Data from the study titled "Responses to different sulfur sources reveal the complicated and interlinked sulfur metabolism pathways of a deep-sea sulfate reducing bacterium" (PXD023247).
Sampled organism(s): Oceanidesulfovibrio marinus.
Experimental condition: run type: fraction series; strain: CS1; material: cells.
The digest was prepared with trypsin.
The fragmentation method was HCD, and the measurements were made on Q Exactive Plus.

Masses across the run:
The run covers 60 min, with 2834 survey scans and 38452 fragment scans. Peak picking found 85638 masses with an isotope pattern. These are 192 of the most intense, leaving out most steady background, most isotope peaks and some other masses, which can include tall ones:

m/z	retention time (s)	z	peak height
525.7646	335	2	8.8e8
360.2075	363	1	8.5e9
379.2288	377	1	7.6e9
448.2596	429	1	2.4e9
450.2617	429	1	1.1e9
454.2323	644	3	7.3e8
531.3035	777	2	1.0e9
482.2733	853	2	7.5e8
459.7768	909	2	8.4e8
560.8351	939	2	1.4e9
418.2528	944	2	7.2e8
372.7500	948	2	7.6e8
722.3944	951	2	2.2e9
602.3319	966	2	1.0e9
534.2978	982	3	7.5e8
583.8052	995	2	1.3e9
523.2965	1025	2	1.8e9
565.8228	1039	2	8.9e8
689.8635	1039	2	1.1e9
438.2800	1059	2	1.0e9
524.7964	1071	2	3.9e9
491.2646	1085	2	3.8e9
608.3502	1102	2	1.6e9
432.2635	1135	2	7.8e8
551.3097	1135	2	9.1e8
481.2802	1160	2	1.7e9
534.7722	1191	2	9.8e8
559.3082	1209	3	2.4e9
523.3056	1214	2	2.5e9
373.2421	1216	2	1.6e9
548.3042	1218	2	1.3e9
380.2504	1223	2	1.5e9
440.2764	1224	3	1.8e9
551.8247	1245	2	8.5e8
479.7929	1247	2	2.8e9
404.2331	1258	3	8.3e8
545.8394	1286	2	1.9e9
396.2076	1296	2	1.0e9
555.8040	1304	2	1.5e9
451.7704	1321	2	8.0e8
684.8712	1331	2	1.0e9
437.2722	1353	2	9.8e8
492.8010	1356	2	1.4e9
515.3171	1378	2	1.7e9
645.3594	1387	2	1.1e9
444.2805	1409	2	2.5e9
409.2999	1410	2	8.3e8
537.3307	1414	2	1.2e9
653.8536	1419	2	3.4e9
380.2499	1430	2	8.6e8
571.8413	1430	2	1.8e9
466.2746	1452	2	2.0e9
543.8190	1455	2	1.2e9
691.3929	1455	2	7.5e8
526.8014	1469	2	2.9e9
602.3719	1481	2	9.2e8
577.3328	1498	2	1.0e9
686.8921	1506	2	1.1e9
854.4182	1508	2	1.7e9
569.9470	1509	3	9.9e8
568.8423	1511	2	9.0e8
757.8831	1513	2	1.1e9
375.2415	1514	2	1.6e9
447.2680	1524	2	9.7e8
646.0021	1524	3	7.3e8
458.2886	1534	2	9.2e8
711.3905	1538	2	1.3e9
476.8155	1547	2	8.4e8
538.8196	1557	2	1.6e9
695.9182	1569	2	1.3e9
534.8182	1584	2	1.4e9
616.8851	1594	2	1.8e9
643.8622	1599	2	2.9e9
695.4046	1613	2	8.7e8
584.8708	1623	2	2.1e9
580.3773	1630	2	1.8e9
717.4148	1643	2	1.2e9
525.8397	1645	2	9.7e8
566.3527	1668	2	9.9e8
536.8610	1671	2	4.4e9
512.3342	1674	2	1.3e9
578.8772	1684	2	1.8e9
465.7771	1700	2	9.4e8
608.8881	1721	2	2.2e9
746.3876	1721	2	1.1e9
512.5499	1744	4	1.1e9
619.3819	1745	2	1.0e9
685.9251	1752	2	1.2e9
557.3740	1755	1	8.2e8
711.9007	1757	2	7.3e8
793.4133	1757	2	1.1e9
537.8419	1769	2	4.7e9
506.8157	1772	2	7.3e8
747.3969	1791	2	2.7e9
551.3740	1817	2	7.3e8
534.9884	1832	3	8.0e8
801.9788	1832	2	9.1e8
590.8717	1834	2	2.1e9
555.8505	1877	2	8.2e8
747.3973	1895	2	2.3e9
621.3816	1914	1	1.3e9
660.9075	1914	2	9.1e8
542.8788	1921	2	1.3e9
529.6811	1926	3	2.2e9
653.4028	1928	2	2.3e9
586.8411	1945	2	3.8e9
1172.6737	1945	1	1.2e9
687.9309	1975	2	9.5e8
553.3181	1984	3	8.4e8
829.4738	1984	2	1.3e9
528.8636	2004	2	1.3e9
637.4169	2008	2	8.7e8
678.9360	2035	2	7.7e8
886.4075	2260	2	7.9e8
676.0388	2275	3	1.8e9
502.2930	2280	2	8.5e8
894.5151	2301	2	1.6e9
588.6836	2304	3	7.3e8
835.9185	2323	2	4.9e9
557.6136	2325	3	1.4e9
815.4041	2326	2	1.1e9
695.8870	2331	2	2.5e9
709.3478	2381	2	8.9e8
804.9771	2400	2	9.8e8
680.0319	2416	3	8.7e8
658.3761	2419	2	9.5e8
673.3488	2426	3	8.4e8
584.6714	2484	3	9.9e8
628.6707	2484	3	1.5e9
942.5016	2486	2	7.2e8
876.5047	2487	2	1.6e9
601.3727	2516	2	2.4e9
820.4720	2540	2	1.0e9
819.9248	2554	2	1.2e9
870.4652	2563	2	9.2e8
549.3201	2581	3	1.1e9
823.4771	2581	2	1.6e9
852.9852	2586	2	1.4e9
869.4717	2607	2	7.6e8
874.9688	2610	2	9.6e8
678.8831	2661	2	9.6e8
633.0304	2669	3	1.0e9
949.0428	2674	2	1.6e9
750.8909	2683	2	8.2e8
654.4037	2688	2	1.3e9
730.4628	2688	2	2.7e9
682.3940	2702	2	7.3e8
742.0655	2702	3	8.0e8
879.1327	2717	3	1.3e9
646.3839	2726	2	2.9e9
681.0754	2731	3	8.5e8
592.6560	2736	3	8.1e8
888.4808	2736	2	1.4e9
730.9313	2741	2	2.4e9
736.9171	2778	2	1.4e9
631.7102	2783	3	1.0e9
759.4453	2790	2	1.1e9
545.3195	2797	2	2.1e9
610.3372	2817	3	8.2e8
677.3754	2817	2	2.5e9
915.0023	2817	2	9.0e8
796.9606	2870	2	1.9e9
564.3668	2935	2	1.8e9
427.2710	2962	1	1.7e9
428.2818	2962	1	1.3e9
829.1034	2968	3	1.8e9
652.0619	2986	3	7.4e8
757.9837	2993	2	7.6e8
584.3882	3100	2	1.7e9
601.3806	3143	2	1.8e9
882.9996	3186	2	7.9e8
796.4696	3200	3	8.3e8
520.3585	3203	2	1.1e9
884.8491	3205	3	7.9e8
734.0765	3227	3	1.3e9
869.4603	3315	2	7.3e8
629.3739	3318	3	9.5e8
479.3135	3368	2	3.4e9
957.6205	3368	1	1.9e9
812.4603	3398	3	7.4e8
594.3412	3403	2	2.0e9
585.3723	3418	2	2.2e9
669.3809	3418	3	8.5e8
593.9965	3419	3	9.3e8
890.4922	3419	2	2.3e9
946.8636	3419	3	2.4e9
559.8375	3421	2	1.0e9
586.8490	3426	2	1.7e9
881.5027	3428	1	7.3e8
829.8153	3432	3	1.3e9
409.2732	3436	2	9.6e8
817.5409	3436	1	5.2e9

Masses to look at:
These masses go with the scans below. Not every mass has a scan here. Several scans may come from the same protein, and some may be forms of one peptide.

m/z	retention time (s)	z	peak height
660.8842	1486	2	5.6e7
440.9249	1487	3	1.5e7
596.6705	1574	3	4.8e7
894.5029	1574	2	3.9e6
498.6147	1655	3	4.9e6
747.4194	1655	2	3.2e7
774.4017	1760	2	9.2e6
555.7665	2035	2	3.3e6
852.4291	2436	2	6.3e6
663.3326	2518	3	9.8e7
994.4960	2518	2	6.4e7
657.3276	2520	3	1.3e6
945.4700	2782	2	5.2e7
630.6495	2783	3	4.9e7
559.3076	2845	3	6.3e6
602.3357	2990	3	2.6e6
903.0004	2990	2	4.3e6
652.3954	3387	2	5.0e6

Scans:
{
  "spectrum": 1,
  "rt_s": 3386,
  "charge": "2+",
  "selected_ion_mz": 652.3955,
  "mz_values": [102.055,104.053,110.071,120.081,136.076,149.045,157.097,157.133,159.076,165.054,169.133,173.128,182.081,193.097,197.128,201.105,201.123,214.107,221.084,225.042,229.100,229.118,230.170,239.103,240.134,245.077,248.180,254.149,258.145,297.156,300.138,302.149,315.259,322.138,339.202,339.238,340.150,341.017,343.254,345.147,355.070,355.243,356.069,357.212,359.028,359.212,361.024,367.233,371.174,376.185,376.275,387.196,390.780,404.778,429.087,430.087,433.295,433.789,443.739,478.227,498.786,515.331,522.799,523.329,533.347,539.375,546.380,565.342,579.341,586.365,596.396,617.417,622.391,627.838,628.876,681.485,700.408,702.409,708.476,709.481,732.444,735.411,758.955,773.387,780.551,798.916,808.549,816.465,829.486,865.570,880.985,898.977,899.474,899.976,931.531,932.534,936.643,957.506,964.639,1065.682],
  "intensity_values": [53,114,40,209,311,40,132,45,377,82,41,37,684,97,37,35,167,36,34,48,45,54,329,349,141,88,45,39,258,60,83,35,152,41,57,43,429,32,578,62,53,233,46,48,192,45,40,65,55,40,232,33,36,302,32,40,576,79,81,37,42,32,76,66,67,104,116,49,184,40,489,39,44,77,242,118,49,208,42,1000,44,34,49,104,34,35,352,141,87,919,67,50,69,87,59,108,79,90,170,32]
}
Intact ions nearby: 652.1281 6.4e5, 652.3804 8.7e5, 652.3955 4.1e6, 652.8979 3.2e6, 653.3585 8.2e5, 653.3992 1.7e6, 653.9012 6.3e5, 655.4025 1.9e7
Peak identities:
709.481,b5
865.570,b7
182.081,y1
343.254,b1
596.396,b4
340.150,y3
159.076,TG internal
808.549,b6
239.103,y2
230.170,whole tag
136.076,imm Y
258.145,GVT internal
964.639,b8
201.123,VT internal
315.259,a1
240.134,GVT-H2O internal
157.097,VG internal
681.485,a5
539.375,b3
936.643,a8
367.233,PVGL internal
357.212,VGVT internal
169.133,PV-CO internal
322.138,y3-H2O
254.149,PVG internal
173.128,VT-CO internal
197.128,PV internal
478.227,y5-H2O
780.551,a6
1065.682,b9
First choice: [+229.1629]-IPVGLVGVTGY, probability 0.99
Protein: N-acetyl-gamma-glutamyl-phosphate reductase (argC, A0A6P1ZKI7)

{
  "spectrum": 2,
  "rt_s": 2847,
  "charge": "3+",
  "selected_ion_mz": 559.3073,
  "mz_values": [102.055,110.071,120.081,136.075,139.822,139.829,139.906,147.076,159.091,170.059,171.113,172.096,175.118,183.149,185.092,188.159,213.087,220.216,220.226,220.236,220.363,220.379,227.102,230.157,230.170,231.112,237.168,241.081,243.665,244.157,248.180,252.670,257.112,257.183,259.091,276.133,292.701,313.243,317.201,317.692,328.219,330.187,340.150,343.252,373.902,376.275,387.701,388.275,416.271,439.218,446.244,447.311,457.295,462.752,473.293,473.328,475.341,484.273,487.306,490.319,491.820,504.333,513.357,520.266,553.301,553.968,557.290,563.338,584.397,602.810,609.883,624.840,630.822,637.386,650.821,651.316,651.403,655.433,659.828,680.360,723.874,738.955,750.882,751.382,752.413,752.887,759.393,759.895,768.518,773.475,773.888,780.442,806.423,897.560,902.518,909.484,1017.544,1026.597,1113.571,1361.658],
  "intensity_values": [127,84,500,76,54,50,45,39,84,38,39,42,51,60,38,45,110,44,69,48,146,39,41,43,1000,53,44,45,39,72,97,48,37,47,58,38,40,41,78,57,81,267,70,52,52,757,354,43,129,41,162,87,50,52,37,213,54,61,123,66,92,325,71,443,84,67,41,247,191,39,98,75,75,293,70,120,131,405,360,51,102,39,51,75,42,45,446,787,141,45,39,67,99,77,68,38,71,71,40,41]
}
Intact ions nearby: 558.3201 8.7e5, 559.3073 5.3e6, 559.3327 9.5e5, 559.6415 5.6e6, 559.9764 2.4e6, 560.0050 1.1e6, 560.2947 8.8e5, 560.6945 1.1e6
Peak identities:
230.170,whole tag
376.275,y1
120.081,imm F
387.701,y4++
637.386,y3
563.338,b3
416.271,b2
102.055,imm E
553.301,precursor-H2O+++
317.201,b1
630.822,y8++
902.518,b6
490.319,y2
680.360,y9++
773.475,b5
388.275,a2
557.290,y7++
1113.571,y7
473.293,y2-NH3
First choice: [+229.1629]-SVFPIEDFNK[+229.1629] with a sodium ion in place of a proton (+21.982 Da) (unlocalised), probability 0.90
Protein: DNA-directed RNA polymerase subunit beta (rpoB, A0ABX6NLD5)

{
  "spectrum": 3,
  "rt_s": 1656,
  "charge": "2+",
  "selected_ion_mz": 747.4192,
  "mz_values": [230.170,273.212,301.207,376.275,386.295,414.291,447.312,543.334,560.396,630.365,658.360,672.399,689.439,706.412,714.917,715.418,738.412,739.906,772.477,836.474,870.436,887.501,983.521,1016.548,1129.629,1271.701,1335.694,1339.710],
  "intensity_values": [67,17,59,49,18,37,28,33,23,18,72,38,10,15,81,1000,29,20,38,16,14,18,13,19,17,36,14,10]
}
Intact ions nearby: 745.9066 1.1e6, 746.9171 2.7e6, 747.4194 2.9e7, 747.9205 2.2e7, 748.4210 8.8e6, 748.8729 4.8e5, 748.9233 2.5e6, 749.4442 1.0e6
Peak identities:
715.418,precursor-CH4SO++
658.360,b4
230.170,whole tag
301.207,b1
376.275,y1
772.477,y5-CH4SO
414.291,b2
543.334,b3
738.412,precursor-H2O++
447.312,y2
560.396,y3
1016.548,y7-CH4SO
630.365,a4
887.501,y6-CH4SO
386.295,a2
1129.629,y8-CH4SO
273.212,a1
836.474,y5
870.436,b6-CH4SO
983.521,b7-CH4SO
689.439,y4
First choice: [+229.1629]-AIEDM[+15.9949]ELAK[+229.1629], probability 0.99
Protein: DNA-directed RNA polymerase subunit beta (rpoB, A0ABX6NLD5)

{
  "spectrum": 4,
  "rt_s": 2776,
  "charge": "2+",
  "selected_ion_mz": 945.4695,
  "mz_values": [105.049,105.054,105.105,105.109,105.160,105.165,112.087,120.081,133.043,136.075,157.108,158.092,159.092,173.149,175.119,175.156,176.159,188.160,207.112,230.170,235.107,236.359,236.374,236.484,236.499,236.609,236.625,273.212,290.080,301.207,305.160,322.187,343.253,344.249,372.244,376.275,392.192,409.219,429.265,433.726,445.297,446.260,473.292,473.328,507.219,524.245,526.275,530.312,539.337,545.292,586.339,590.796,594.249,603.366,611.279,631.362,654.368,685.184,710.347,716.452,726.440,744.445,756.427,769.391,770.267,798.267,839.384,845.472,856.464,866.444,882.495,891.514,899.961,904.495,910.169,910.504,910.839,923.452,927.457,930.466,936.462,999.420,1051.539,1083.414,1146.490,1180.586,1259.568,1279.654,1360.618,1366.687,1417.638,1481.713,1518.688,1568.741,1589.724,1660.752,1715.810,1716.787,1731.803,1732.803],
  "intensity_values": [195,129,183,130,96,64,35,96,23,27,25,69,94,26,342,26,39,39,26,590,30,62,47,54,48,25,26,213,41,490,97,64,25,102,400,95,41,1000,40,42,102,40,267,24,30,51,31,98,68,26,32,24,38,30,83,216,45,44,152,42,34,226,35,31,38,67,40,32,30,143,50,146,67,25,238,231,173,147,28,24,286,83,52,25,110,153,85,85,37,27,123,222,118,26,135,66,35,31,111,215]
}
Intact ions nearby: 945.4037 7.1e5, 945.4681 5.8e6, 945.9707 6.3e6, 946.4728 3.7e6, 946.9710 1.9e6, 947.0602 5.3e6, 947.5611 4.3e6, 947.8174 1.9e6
Peak identities:
409.219,y3
230.170,whole tag
301.207,b1
372.244,b2
175.119,y1
936.462,precursor-H2O++
473.292,b3
744.445,b6
1481.713,b12
631.362,b5
273.212,a1
1180.586,b9
710.347,y6
891.514,b7
1589.724,y14
1417.638,y12
1518.688,y13
1146.490,y9
344.249,a2
445.297,a3
530.312,b4
305.160,y2-NH3
120.081,imm F
1259.568,y10
1279.654,b10
611.279,y5
999.420,y8
158.092,y1-NH3
322.187,y2
1051.539,b8
524.245,y4
716.452,a6
290.080,C[+57.0215]E internal
392.192,y3-NH3
839.384,y7
594.249,y5-NH3
1360.618,y11
1715.810,b14
112.087,imm R-NH3
726.440,b6-H2O
235.107,SF internal
603.366,a5
507.219,y4-NH3
1366.687,b11
207.112,SF-CO internal
1568.741,b13
157.108,y1-H2O
133.043,imm C(cam)
First choice: [+229.1629]-AATGTLFC[+57.0215]EVSDSFR, probability 0.99
Protein: N-acetyl-gamma-glutamyl-phosphate reductase (argC, A0A6P1ZKI7)

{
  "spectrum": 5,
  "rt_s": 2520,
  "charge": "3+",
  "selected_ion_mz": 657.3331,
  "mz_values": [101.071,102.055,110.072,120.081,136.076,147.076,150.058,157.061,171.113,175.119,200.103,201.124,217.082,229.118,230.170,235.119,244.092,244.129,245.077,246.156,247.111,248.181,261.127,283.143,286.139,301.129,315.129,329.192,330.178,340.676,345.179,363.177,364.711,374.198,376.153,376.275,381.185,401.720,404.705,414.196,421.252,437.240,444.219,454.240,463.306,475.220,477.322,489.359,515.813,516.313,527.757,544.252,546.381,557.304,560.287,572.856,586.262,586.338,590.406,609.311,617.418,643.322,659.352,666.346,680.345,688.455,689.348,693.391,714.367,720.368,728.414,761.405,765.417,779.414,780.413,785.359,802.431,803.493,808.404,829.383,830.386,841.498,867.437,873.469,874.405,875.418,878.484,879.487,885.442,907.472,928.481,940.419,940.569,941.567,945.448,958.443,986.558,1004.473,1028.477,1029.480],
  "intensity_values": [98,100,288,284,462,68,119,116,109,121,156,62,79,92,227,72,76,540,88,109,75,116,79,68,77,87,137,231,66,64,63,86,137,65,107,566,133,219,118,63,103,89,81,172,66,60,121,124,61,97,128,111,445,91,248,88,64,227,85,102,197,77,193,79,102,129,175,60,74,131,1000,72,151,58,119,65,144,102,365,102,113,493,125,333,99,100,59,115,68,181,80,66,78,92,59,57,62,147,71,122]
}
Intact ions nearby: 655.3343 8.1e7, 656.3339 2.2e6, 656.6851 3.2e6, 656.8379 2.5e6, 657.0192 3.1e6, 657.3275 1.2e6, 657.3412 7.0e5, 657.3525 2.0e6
Peak identities:
136.076,imm Y
120.081,imm F
560.287,b3
329.192,y3
230.170,whole tag
659.352,b4
1004.473,b7
720.368,y6
867.437,y7
175.119,y1
102.055,imm E
101.071,imm Q
557.304,y5
444.219,y4
First choice: [+229.1629]-DSQVTDEVFYLDAT[-18.0106]R, probability 0.35
Protein: DNA-directed RNA polymerase subunit beta (rpoB, A0ABX6NLD5), if the peptide is right

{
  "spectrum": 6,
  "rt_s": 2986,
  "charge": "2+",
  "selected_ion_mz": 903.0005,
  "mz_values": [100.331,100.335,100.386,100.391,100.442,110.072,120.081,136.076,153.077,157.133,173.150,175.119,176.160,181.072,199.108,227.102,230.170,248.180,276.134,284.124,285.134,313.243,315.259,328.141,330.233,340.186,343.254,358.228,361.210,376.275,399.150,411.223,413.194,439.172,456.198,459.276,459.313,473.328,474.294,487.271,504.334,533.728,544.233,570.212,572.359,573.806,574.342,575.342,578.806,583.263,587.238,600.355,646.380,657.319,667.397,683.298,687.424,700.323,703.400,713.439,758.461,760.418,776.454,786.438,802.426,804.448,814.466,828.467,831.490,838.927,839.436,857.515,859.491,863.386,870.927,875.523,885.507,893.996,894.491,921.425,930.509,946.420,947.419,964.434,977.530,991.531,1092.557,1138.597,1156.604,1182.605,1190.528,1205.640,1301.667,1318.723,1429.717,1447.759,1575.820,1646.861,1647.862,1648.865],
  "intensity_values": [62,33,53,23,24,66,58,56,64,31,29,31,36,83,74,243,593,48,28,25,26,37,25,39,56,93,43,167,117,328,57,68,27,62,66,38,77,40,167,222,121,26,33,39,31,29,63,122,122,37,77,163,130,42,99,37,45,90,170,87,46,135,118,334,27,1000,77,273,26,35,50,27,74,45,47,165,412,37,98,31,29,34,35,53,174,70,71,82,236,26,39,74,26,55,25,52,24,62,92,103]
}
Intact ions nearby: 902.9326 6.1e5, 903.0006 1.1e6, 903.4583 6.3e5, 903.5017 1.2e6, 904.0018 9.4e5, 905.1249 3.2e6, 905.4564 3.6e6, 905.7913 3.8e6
Peak identities:
230.170,whole tag
376.275,y1
828.467,b5
487.271,b2
977.530,y5
358.228,b1
600.355,b3
504.334,y2
667.397,y3
894.491,precursor-NH3++
713.439,b4
1138.597,b7
814.466,y4
1205.640,y7
1092.557,y6
991.531,b6
120.081,imm F
136.076,imm Y
330.233,a1
1318.723,y8
1447.759,y9
459.276,a2
893.996,precursor-H2O++
572.359,a3
1301.667,b8
1429.717,b9
First choice: [+229.1629]-QEILDYFYQK[+229.1629], probability 0.99
Protein: DNA-directed RNA polymerase subunit beta (rpoB, A0ABX6NLD5)

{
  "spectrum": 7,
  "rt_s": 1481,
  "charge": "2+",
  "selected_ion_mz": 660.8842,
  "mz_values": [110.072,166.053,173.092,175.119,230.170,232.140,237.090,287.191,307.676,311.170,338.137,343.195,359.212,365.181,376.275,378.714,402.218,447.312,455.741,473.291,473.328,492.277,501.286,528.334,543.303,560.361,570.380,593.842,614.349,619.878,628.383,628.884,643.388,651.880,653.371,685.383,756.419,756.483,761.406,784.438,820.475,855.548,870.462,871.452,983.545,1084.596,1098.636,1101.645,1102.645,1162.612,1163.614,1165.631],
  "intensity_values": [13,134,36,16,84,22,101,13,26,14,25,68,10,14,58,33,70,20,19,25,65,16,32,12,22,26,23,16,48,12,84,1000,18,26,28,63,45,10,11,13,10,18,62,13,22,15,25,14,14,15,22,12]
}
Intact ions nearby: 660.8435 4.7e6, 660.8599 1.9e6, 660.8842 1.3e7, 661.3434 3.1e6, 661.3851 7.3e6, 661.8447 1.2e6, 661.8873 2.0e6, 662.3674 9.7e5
Peak identities:
628.884,precursor-CH4SO++
230.170,whole tag
402.218,b2
473.328,y2
376.275,y1
501.286,b3
560.361,y3
651.880,precursor-H2O++
473.291,a3
855.548,y6-CH4SO
784.438,b6-CH4SO
287.191,b1
761.406,b5
756.483,y5-CH4SO
820.475,y5
First choice: [+229.1629]-GDVLM[+15.9949]SPK[+229.1629], probability 0.90
Protein: DNA-directed RNA polymerase subunit beta (rpoB, A0ABX6NLD5)

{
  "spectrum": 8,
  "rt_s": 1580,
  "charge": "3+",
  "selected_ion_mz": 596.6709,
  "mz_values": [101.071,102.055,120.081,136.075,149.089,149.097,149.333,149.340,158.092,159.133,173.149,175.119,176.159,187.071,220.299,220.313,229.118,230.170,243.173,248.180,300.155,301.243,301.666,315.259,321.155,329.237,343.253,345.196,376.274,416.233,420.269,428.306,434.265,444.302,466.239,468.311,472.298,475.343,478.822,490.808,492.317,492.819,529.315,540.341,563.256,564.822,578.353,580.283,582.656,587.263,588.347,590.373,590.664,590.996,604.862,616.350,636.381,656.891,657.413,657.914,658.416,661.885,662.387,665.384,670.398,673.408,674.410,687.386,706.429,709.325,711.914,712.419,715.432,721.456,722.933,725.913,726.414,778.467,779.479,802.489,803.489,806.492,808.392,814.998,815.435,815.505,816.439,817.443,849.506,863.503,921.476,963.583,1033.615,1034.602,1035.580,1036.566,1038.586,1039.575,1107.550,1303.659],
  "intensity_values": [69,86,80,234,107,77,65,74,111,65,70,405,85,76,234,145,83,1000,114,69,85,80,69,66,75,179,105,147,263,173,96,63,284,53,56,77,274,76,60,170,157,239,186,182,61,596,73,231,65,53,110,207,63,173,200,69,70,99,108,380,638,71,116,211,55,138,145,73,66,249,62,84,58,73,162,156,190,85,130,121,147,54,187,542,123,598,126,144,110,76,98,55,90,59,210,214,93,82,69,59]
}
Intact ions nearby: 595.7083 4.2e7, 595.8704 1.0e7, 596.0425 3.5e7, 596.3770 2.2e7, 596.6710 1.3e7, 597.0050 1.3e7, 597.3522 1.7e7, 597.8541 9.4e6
Peak identities:
230.170,whole tag
175.119,y1
434.265,b6++
709.325,y5
136.075,imm Y
580.283,y4
604.862,b9++
726.414,b11++ iso1
808.392,y6
540.341,b8++
329.237,b1
590.996,precursor-NH3+++
490.808,b7++
725.913,b11++
662.387,b10++ iso1
243.173,b2++
158.092,y1-NH3
849.506,b6-H2O
921.476,y7
102.055,imm E
300.155,GEL internal
301.243,a1
468.311,b2-NH3
321.155,y2-NH3
721.456,b5-NH3
661.885,b10++
101.071,imm Q
1107.550,y9
590.664,precursor-H2O+++
563.256,y4-NH3
1303.659,y11
466.239,y3
963.583,b7-NH3
First choice: [+229.1629]-VRPVGELVENQYR, probability 0.99
Protein: DNA-directed RNA polymerase subunit beta (rpoB, A0ABX6NLD5)

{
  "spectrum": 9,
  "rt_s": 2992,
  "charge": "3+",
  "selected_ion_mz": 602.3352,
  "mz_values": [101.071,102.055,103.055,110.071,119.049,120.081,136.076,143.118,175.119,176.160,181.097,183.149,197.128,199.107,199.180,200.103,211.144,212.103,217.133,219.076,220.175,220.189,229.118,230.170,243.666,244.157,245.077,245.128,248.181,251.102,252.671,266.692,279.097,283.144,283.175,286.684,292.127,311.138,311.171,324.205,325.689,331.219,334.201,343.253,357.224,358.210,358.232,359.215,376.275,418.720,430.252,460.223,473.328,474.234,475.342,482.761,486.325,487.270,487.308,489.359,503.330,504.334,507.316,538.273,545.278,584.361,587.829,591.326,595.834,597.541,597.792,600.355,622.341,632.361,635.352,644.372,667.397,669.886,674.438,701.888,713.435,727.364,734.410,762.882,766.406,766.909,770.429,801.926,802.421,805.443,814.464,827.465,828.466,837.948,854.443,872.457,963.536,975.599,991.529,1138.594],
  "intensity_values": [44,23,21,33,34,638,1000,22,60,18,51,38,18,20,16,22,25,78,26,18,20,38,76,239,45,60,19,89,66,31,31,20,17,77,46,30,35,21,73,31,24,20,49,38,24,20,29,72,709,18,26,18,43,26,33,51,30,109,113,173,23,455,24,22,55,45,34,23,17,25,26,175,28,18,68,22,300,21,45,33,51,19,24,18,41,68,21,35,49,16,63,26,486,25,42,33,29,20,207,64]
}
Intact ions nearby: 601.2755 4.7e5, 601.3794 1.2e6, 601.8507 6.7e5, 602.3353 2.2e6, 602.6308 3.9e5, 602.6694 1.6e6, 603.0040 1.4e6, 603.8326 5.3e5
The same neutral mass as scan 6, in a different charge state and at about the same time. Shared peaks include that scan's b4, b5, b6, b7, y1, y2, y3 and y4.
Peak identities:
136.076,imm Y
376.275,y1
120.081,imm F
828.466,b5
504.334,y2
667.397,y3
230.170,whole tag
991.529,b6
600.355,b3
487.308,y2-NH3
487.270,b2
283.144,YF-CO internal
229.118,LD internal
1138.594,b7
814.464,y4
244.157,y2-NH3++
713.435,b4
334.201,y3++
101.071,imm Q
292.127,YQ internal
252.671,y2++
251.102,DY-CO internal
486.325,y2-H2O
358.232,b1
963.536,a6
325.689,y3-NH3++
102.055,imm E
538.273,y6-NH3++
311.138,YF internal
279.097,DY internal
First choice: [+229.1629]-QEILDYFYQK[+229.1629], probability 0.99
Protein: DNA-directed RNA polymerase subunit beta (rpoB, A0ABX6NLD5)

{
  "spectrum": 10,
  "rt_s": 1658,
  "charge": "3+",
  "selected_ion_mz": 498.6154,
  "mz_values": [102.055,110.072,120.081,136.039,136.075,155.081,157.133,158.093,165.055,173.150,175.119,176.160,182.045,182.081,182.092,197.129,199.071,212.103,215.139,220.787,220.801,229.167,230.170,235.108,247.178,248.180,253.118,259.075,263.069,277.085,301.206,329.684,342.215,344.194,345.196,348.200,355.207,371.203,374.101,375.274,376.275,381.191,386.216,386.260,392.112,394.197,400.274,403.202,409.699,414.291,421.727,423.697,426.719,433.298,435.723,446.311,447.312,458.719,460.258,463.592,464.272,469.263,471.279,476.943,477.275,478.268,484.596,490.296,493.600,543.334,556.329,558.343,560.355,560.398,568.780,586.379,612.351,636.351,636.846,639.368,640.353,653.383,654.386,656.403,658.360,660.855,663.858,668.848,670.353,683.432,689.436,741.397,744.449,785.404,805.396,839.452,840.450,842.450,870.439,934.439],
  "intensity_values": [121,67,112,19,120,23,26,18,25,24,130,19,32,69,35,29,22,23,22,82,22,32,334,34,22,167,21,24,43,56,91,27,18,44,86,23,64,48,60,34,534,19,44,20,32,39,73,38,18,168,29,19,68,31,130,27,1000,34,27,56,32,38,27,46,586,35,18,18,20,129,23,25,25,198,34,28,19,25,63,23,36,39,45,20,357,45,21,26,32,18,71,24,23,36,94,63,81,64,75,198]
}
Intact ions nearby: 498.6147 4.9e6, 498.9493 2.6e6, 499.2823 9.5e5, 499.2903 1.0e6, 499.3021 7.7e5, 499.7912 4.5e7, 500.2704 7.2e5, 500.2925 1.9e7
The same neutral mass as scan 3, at another charge and at about the same time. Shared peaks include that scan's b1, b2, b3, b4, y1, y2, y3 and y4.
Peak identities:
447.312,y2
376.275,y1
658.360,b4
230.170,whole tag
934.439,b6
560.398,y3
414.291,b2
543.334,b3
102.055,imm E
805.396,b5
301.206,b1
870.439,b6-CH4SO
689.436,y4
374.101,EDM[+15.9949]-H2O internal
640.353,b4-H2O
392.112,EDM[+15.9949] internal
741.397,b5-CH4SO
First choice: [+229.1629]-AIEDM[+15.9949]ELAK[+229.1629], probability 0.99
Protein: DNA-directed RNA polymerase subunit beta (rpoB, A0ABX6NLD5)

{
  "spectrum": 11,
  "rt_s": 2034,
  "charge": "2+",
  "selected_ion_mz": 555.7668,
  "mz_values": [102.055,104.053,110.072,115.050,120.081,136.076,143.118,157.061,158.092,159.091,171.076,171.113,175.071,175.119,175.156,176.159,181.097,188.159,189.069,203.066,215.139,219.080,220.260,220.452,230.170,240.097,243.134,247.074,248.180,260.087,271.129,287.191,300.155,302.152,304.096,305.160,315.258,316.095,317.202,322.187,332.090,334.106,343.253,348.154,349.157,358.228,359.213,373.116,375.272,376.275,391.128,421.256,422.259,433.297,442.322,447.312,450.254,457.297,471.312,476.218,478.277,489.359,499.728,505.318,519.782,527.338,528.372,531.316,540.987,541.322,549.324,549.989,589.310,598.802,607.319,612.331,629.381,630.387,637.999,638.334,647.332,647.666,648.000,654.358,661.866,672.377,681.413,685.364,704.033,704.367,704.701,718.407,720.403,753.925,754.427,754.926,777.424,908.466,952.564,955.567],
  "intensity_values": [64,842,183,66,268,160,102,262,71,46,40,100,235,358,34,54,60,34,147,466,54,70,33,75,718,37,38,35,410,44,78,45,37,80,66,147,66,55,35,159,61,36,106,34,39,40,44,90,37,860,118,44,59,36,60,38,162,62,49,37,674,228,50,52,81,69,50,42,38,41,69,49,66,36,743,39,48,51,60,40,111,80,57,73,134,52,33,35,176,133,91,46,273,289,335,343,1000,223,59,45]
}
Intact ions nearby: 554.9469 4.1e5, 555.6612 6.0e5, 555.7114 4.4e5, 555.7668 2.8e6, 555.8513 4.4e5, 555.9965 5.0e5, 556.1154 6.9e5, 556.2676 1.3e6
Peak identities:
777.424,y7
104.053,imm M
607.319,y5
478.277,y4
203.066,b2
175.119,y1
720.403,y6
120.081,imm F
175.071,a2
908.466,y8
322.187,y2
305.160,y2-NH3
189.069,MG internal
391.128,b4
143.118,GL-CO internal
171.113,GL internal
373.116,b4-H2O
302.152,MGL internal
158.092,y1-NH3
219.080,DM-CO internal
304.096,DMG internal
589.310,y5-H2O
102.055,imm E
316.095,b3-H2O
215.139,LE-CO internal
421.256,y3
243.134,LE internal
300.155,GLE internal
334.106,b3
247.074,DM internal
First choice: SDMGLEGVFR, probability 0.99
Protein: DNA-directed RNA polymerase subunit beta (rpoB, A0ABX6NLD5)

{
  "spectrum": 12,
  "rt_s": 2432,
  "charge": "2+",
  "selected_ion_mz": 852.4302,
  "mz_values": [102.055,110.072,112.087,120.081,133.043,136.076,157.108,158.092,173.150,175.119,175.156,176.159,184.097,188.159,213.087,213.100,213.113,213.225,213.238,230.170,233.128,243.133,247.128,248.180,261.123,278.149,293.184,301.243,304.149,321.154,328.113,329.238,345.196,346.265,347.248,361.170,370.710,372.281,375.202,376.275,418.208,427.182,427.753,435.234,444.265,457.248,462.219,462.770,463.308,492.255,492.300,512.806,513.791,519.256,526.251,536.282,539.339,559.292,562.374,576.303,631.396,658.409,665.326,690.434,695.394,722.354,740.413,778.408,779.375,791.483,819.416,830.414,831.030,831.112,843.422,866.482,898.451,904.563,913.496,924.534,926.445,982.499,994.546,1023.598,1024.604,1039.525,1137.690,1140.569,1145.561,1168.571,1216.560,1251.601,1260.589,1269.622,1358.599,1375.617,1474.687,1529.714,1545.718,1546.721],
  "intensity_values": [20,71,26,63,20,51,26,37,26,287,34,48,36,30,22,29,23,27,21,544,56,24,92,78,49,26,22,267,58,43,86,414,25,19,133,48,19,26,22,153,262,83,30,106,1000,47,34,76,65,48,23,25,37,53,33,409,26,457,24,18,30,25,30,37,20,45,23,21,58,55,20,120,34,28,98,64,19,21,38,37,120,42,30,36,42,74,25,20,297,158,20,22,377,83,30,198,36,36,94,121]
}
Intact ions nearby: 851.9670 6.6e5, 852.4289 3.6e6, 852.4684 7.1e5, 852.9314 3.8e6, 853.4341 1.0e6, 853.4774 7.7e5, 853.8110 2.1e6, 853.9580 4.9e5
Peak identities:
444.265,b2
230.170,whole tag
559.292,b3
329.238,b1
536.282,y4
1260.589,y10
1145.561,y9
175.119,y1
301.243,a1
418.208,y3-NH3
1375.617,y11
1168.571,b8
926.445,b6
435.234,y3
843.422,precursor-H2O++
1269.622,b9
1039.525,b7
120.081,imm F
779.375,b5
233.128,PY-CO internal
519.256,y4-NH3
136.076,imm Y
261.123,PY internal
722.354,b4
321.154,y2-NH3
982.499,y8
158.092,y1-NH3
1358.599,y11-NH3
665.326,y5
157.108,y1-H2O
112.087,imm R-NH3
243.133,IE internal
1251.601,b9-H2O
778.408,y6
1140.569,a8
102.055,imm E
898.451,a6
First choice: [+229.1629]-VN[+0.9840]DYGFIETPYR, probability 0.99
Protein: DNA-directed RNA polymerase subunit beta (rpoB, A0ABX6NLD5)

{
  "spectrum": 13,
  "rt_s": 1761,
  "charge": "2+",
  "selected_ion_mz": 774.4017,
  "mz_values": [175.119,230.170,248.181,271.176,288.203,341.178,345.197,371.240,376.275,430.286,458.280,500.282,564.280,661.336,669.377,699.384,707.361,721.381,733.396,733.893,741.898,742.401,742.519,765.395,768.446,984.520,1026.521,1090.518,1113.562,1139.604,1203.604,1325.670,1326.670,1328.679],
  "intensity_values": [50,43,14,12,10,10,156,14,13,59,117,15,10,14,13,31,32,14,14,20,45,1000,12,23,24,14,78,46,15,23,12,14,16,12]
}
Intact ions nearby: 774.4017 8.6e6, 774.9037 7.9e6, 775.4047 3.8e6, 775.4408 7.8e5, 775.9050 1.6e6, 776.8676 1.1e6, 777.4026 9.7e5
Peak identities:
742.401,precursor-CH4SO++
345.197,b1
458.280,b2
1026.521,y9-CH4SO
430.286,a2
175.119,y1
1090.518,y9
230.170,whole tag
768.446,b5
1139.604,y10-CH4SO
765.395,precursor-H2O++
1113.562,b8
500.282,y4-CH4SO
371.240,y3-CH4SO
984.520,b7
669.377,b4
1203.604,y10
271.176,y2-NH3
288.203,y2
564.280,y4
First choice: [+229.1629]-DIPNVSEEM[+15.9949]LR, probability 0.99
Protein: DNA-directed RNA polymerase subunit beta (rpoB, A0ABX6NLD5)

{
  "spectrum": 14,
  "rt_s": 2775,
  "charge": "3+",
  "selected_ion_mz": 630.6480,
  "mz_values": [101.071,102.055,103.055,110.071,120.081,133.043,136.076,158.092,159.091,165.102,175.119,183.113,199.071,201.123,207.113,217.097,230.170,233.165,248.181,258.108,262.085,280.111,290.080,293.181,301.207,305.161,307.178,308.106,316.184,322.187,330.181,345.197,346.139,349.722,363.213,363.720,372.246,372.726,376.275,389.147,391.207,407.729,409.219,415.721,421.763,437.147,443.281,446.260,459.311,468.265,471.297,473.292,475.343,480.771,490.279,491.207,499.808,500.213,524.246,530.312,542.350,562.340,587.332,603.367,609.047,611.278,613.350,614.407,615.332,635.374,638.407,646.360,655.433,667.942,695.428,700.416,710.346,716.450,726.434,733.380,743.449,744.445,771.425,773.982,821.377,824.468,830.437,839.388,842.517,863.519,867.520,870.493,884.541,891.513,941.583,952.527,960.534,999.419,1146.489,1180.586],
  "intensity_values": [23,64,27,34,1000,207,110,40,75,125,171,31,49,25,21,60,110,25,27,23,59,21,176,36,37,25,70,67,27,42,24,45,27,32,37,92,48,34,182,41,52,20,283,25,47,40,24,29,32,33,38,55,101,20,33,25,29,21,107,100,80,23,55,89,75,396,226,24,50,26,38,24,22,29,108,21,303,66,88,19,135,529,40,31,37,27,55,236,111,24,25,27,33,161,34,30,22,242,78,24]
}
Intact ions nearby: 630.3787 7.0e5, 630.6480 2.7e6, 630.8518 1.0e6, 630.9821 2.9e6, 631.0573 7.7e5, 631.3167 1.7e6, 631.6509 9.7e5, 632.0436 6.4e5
The same neutral mass as scan 4, in a different charge state and at about the same time. Recurring here: scan 4's y2, y3, y4, y5, y6, y7, y8 and y9.
Peak identities:
120.081,imm F
744.445,b6
611.278,y5
710.346,y6
409.219,y3
999.419,y8
839.388,y7
613.350,b5-H2O
133.043,imm C(cam)
290.080,C[+57.0215]E internal
175.119,y1
891.513,b7
230.170,whole tag
524.246,y4
530.312,b4
726.434,b6-H2O
1146.489,y9
308.106,FC[+57.0215] internal
716.450,a6
102.055,imm E
262.085,C[+57.0215]E-CO internal
473.292,b3
391.207,y3-H2O
372.246,b2
322.187,y2
389.147,C[+57.0215]EV internal
437.147,FC[+57.0215]E internal
158.092,y1-NH3
301.207,b1
821.377,y7-H2O
305.161,y2-NH3
491.207,y8-H2O++
863.519,a7
1180.586,b9
500.213,y8++
280.111,FC[+57.0215]-CO internal
First choice: [+229.1629]-AATGTLFC[+57.0215]EVSDSFR, probability 0.99
Protein: N-acetyl-gamma-glutamyl-phosphate reductase (argC, A0A6P1ZKI7)

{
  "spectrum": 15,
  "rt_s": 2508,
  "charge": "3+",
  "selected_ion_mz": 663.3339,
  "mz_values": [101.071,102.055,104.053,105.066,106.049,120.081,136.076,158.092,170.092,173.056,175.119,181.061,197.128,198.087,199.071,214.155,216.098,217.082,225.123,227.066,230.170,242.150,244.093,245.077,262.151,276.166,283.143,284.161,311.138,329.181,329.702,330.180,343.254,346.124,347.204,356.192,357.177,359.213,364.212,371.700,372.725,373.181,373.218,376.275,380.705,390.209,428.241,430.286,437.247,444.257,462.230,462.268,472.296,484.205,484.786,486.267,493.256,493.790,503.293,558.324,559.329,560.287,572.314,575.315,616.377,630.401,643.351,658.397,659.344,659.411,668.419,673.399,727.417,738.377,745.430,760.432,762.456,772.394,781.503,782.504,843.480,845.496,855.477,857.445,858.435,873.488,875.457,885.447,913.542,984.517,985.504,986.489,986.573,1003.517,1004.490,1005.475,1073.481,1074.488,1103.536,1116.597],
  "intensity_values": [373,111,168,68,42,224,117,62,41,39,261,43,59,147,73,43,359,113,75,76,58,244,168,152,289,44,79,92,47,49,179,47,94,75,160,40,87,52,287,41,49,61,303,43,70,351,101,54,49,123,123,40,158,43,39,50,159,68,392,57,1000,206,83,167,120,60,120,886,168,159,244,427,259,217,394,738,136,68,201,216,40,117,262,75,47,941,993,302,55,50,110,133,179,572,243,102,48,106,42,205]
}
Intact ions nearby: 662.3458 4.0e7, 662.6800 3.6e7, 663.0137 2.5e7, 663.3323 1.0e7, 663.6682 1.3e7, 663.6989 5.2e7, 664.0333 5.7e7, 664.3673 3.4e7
Peak identities:
101.071,imm Q
885.447,y7
175.119,y1
120.081,imm F
738.377,y6
560.287,b3
575.315,y5
347.204,y3
462.230,y4
136.076,imm Y
102.055,imm E
158.092,y1-NH3
230.170,whole tag
984.517,y8
330.180,y3-NH3
276.166,y2
1103.536,b8
First choice: [+229.1629]-DSQVTDEVFYLDATR, probability 0.90
Protein: DNA-directed RNA polymerase subunit beta (rpoB, A0ABX6NLD5)
Probably mixed in: [+229.1629]-LSEVSQLQDSGLLQSR, 3+, precursor 663.70. Ions: y2 262.151, y3 390.209, b2 430.286, y4 503.293, b3 559.329, y5 616.377, b4 658.397, y6 673.399, b5 745.430, y7 760.432, b6 873.488, y8 875.457, b7 986.573, y9 1003.517, y10 1116.597

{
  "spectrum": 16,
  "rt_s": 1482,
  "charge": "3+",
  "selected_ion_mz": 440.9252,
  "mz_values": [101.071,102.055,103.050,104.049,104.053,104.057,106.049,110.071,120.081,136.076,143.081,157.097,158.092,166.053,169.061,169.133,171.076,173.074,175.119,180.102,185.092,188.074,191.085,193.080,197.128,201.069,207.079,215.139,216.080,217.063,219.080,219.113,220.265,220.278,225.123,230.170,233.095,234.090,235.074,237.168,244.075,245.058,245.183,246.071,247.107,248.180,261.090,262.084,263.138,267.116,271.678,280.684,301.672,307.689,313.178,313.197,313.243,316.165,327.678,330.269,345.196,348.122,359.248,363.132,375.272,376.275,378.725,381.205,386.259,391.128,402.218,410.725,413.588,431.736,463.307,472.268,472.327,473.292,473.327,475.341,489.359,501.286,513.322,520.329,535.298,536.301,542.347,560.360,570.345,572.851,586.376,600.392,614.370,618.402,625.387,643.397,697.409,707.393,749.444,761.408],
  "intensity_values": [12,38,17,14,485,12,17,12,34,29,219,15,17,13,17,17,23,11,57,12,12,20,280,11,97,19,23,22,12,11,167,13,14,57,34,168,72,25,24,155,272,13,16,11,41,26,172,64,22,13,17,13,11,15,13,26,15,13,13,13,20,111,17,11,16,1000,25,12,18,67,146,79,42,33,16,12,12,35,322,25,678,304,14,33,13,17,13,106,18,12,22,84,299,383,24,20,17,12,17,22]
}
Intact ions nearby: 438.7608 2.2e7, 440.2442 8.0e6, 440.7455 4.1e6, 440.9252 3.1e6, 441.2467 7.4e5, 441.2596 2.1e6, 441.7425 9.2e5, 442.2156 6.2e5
The same neutral mass as scan 7, in a different charge state and at about the same time. Recurring here: scan 7's b2, b3, b5, y1, y2 and y3.
Peak identities:
376.275,y1
104.053,imm M
473.327,y2
501.286,b3
614.370,b4
230.170,whole tag
237.168,y2++
402.218,b2
560.360,y3
473.292,a3
235.074,M[+15.9949]S internal
207.079,M[+15.9949]S-CO internal
586.376,a4
761.408,b5
643.397,y4-CH4SO
345.196,y4-H2O++
271.678,y3-H2O++
359.248,y1-NH3
697.409,b5-CH4SO
157.097,SP-CO internal
542.347,y3-H2O
280.684,y3++
185.092,SP internal
707.393,y4
217.063,M[+15.9949]S-H2O internal
First choice: [+229.1629]-GDVLM[+15.9949]SPK[+229.1629], probability 0.99
Protein: DNA-directed RNA polymerase subunit beta (rpoB, A0ABX6NLD5)

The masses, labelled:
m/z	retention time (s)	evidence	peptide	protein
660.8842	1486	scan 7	[+229.1629]-GDVLM[+15.9949]SPK[+229.1629]	rpoB
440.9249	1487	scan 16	[+229.1629]-GDVLM[+15.9949]SPK[+229.1629]	rpoB
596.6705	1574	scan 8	[+229.1629]-VRPVGELVENQYR	rpoB
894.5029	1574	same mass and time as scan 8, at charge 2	[+229.1629]-VRPVGELVENQYR	rpoB
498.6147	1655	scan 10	[+229.1629]-AIEDM[+15.9949]ELAK[+229.1629]	rpoB
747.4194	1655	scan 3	[+229.1629]-AIEDM[+15.9949]ELAK[+229.1629]	rpoB
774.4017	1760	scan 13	[+229.1629]-DIPNVSEEM[+15.9949]LR	rpoB
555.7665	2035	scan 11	SDMGLEGVFR	rpoB
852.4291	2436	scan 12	[+229.1629]-VN[+0.9840]DYGFIETPYR	rpoB
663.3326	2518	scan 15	[+229.1629]-DSQVTDEVFYLDATR	rpoB
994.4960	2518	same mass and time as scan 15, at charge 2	[+229.1629]-DSQVTDEVFYLDATR	rpoB
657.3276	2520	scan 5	[+229.1629]-DSQVTDEVFYLDAT[-18.0106]R (only a guess)	rpoB, if the peptide is right
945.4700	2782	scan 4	[+229.1629]-AATGTLFC[+57.0215]EVSDSFR	argC
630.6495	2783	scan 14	[+229.1629]-AATGTLFC[+57.0215]EVSDSFR	argC
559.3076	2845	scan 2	[+229.1629]-SVFPIEDFNK[+229.1629] plus a sodium ion in place of a proton (+21.982 Da), site not determined	rpoB
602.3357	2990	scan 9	[+229.1629]-QEILDYFYQK[+229.1629]	rpoB
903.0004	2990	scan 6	[+229.1629]-QEILDYFYQK[+229.1629]	rpoB
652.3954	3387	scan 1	[+229.1629]-IPVGLVGVTGY	argC

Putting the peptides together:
- Scans 1, 4 and 14: 2 peptides of N-acetyl-gamma-glutamyl-phosphate reductase (argC, A0A6P1ZKI7). These scans cover residues 4-14 and 192-206 of its 351 residues.
- Scans 2, 3, 6, 7, 8, 9, 10, 11, 12, 13, 15 and 16: 9 peptides of DNA-directed RNA polymerase subunit beta (rpoB, A0ABX6NLD5). These scans cover residues 41-60, 216-225, 452-464, 580-591, 595-609, 639-646, 853-863 and 947-955 of its 1367 residues. Scan 5 may belong here too.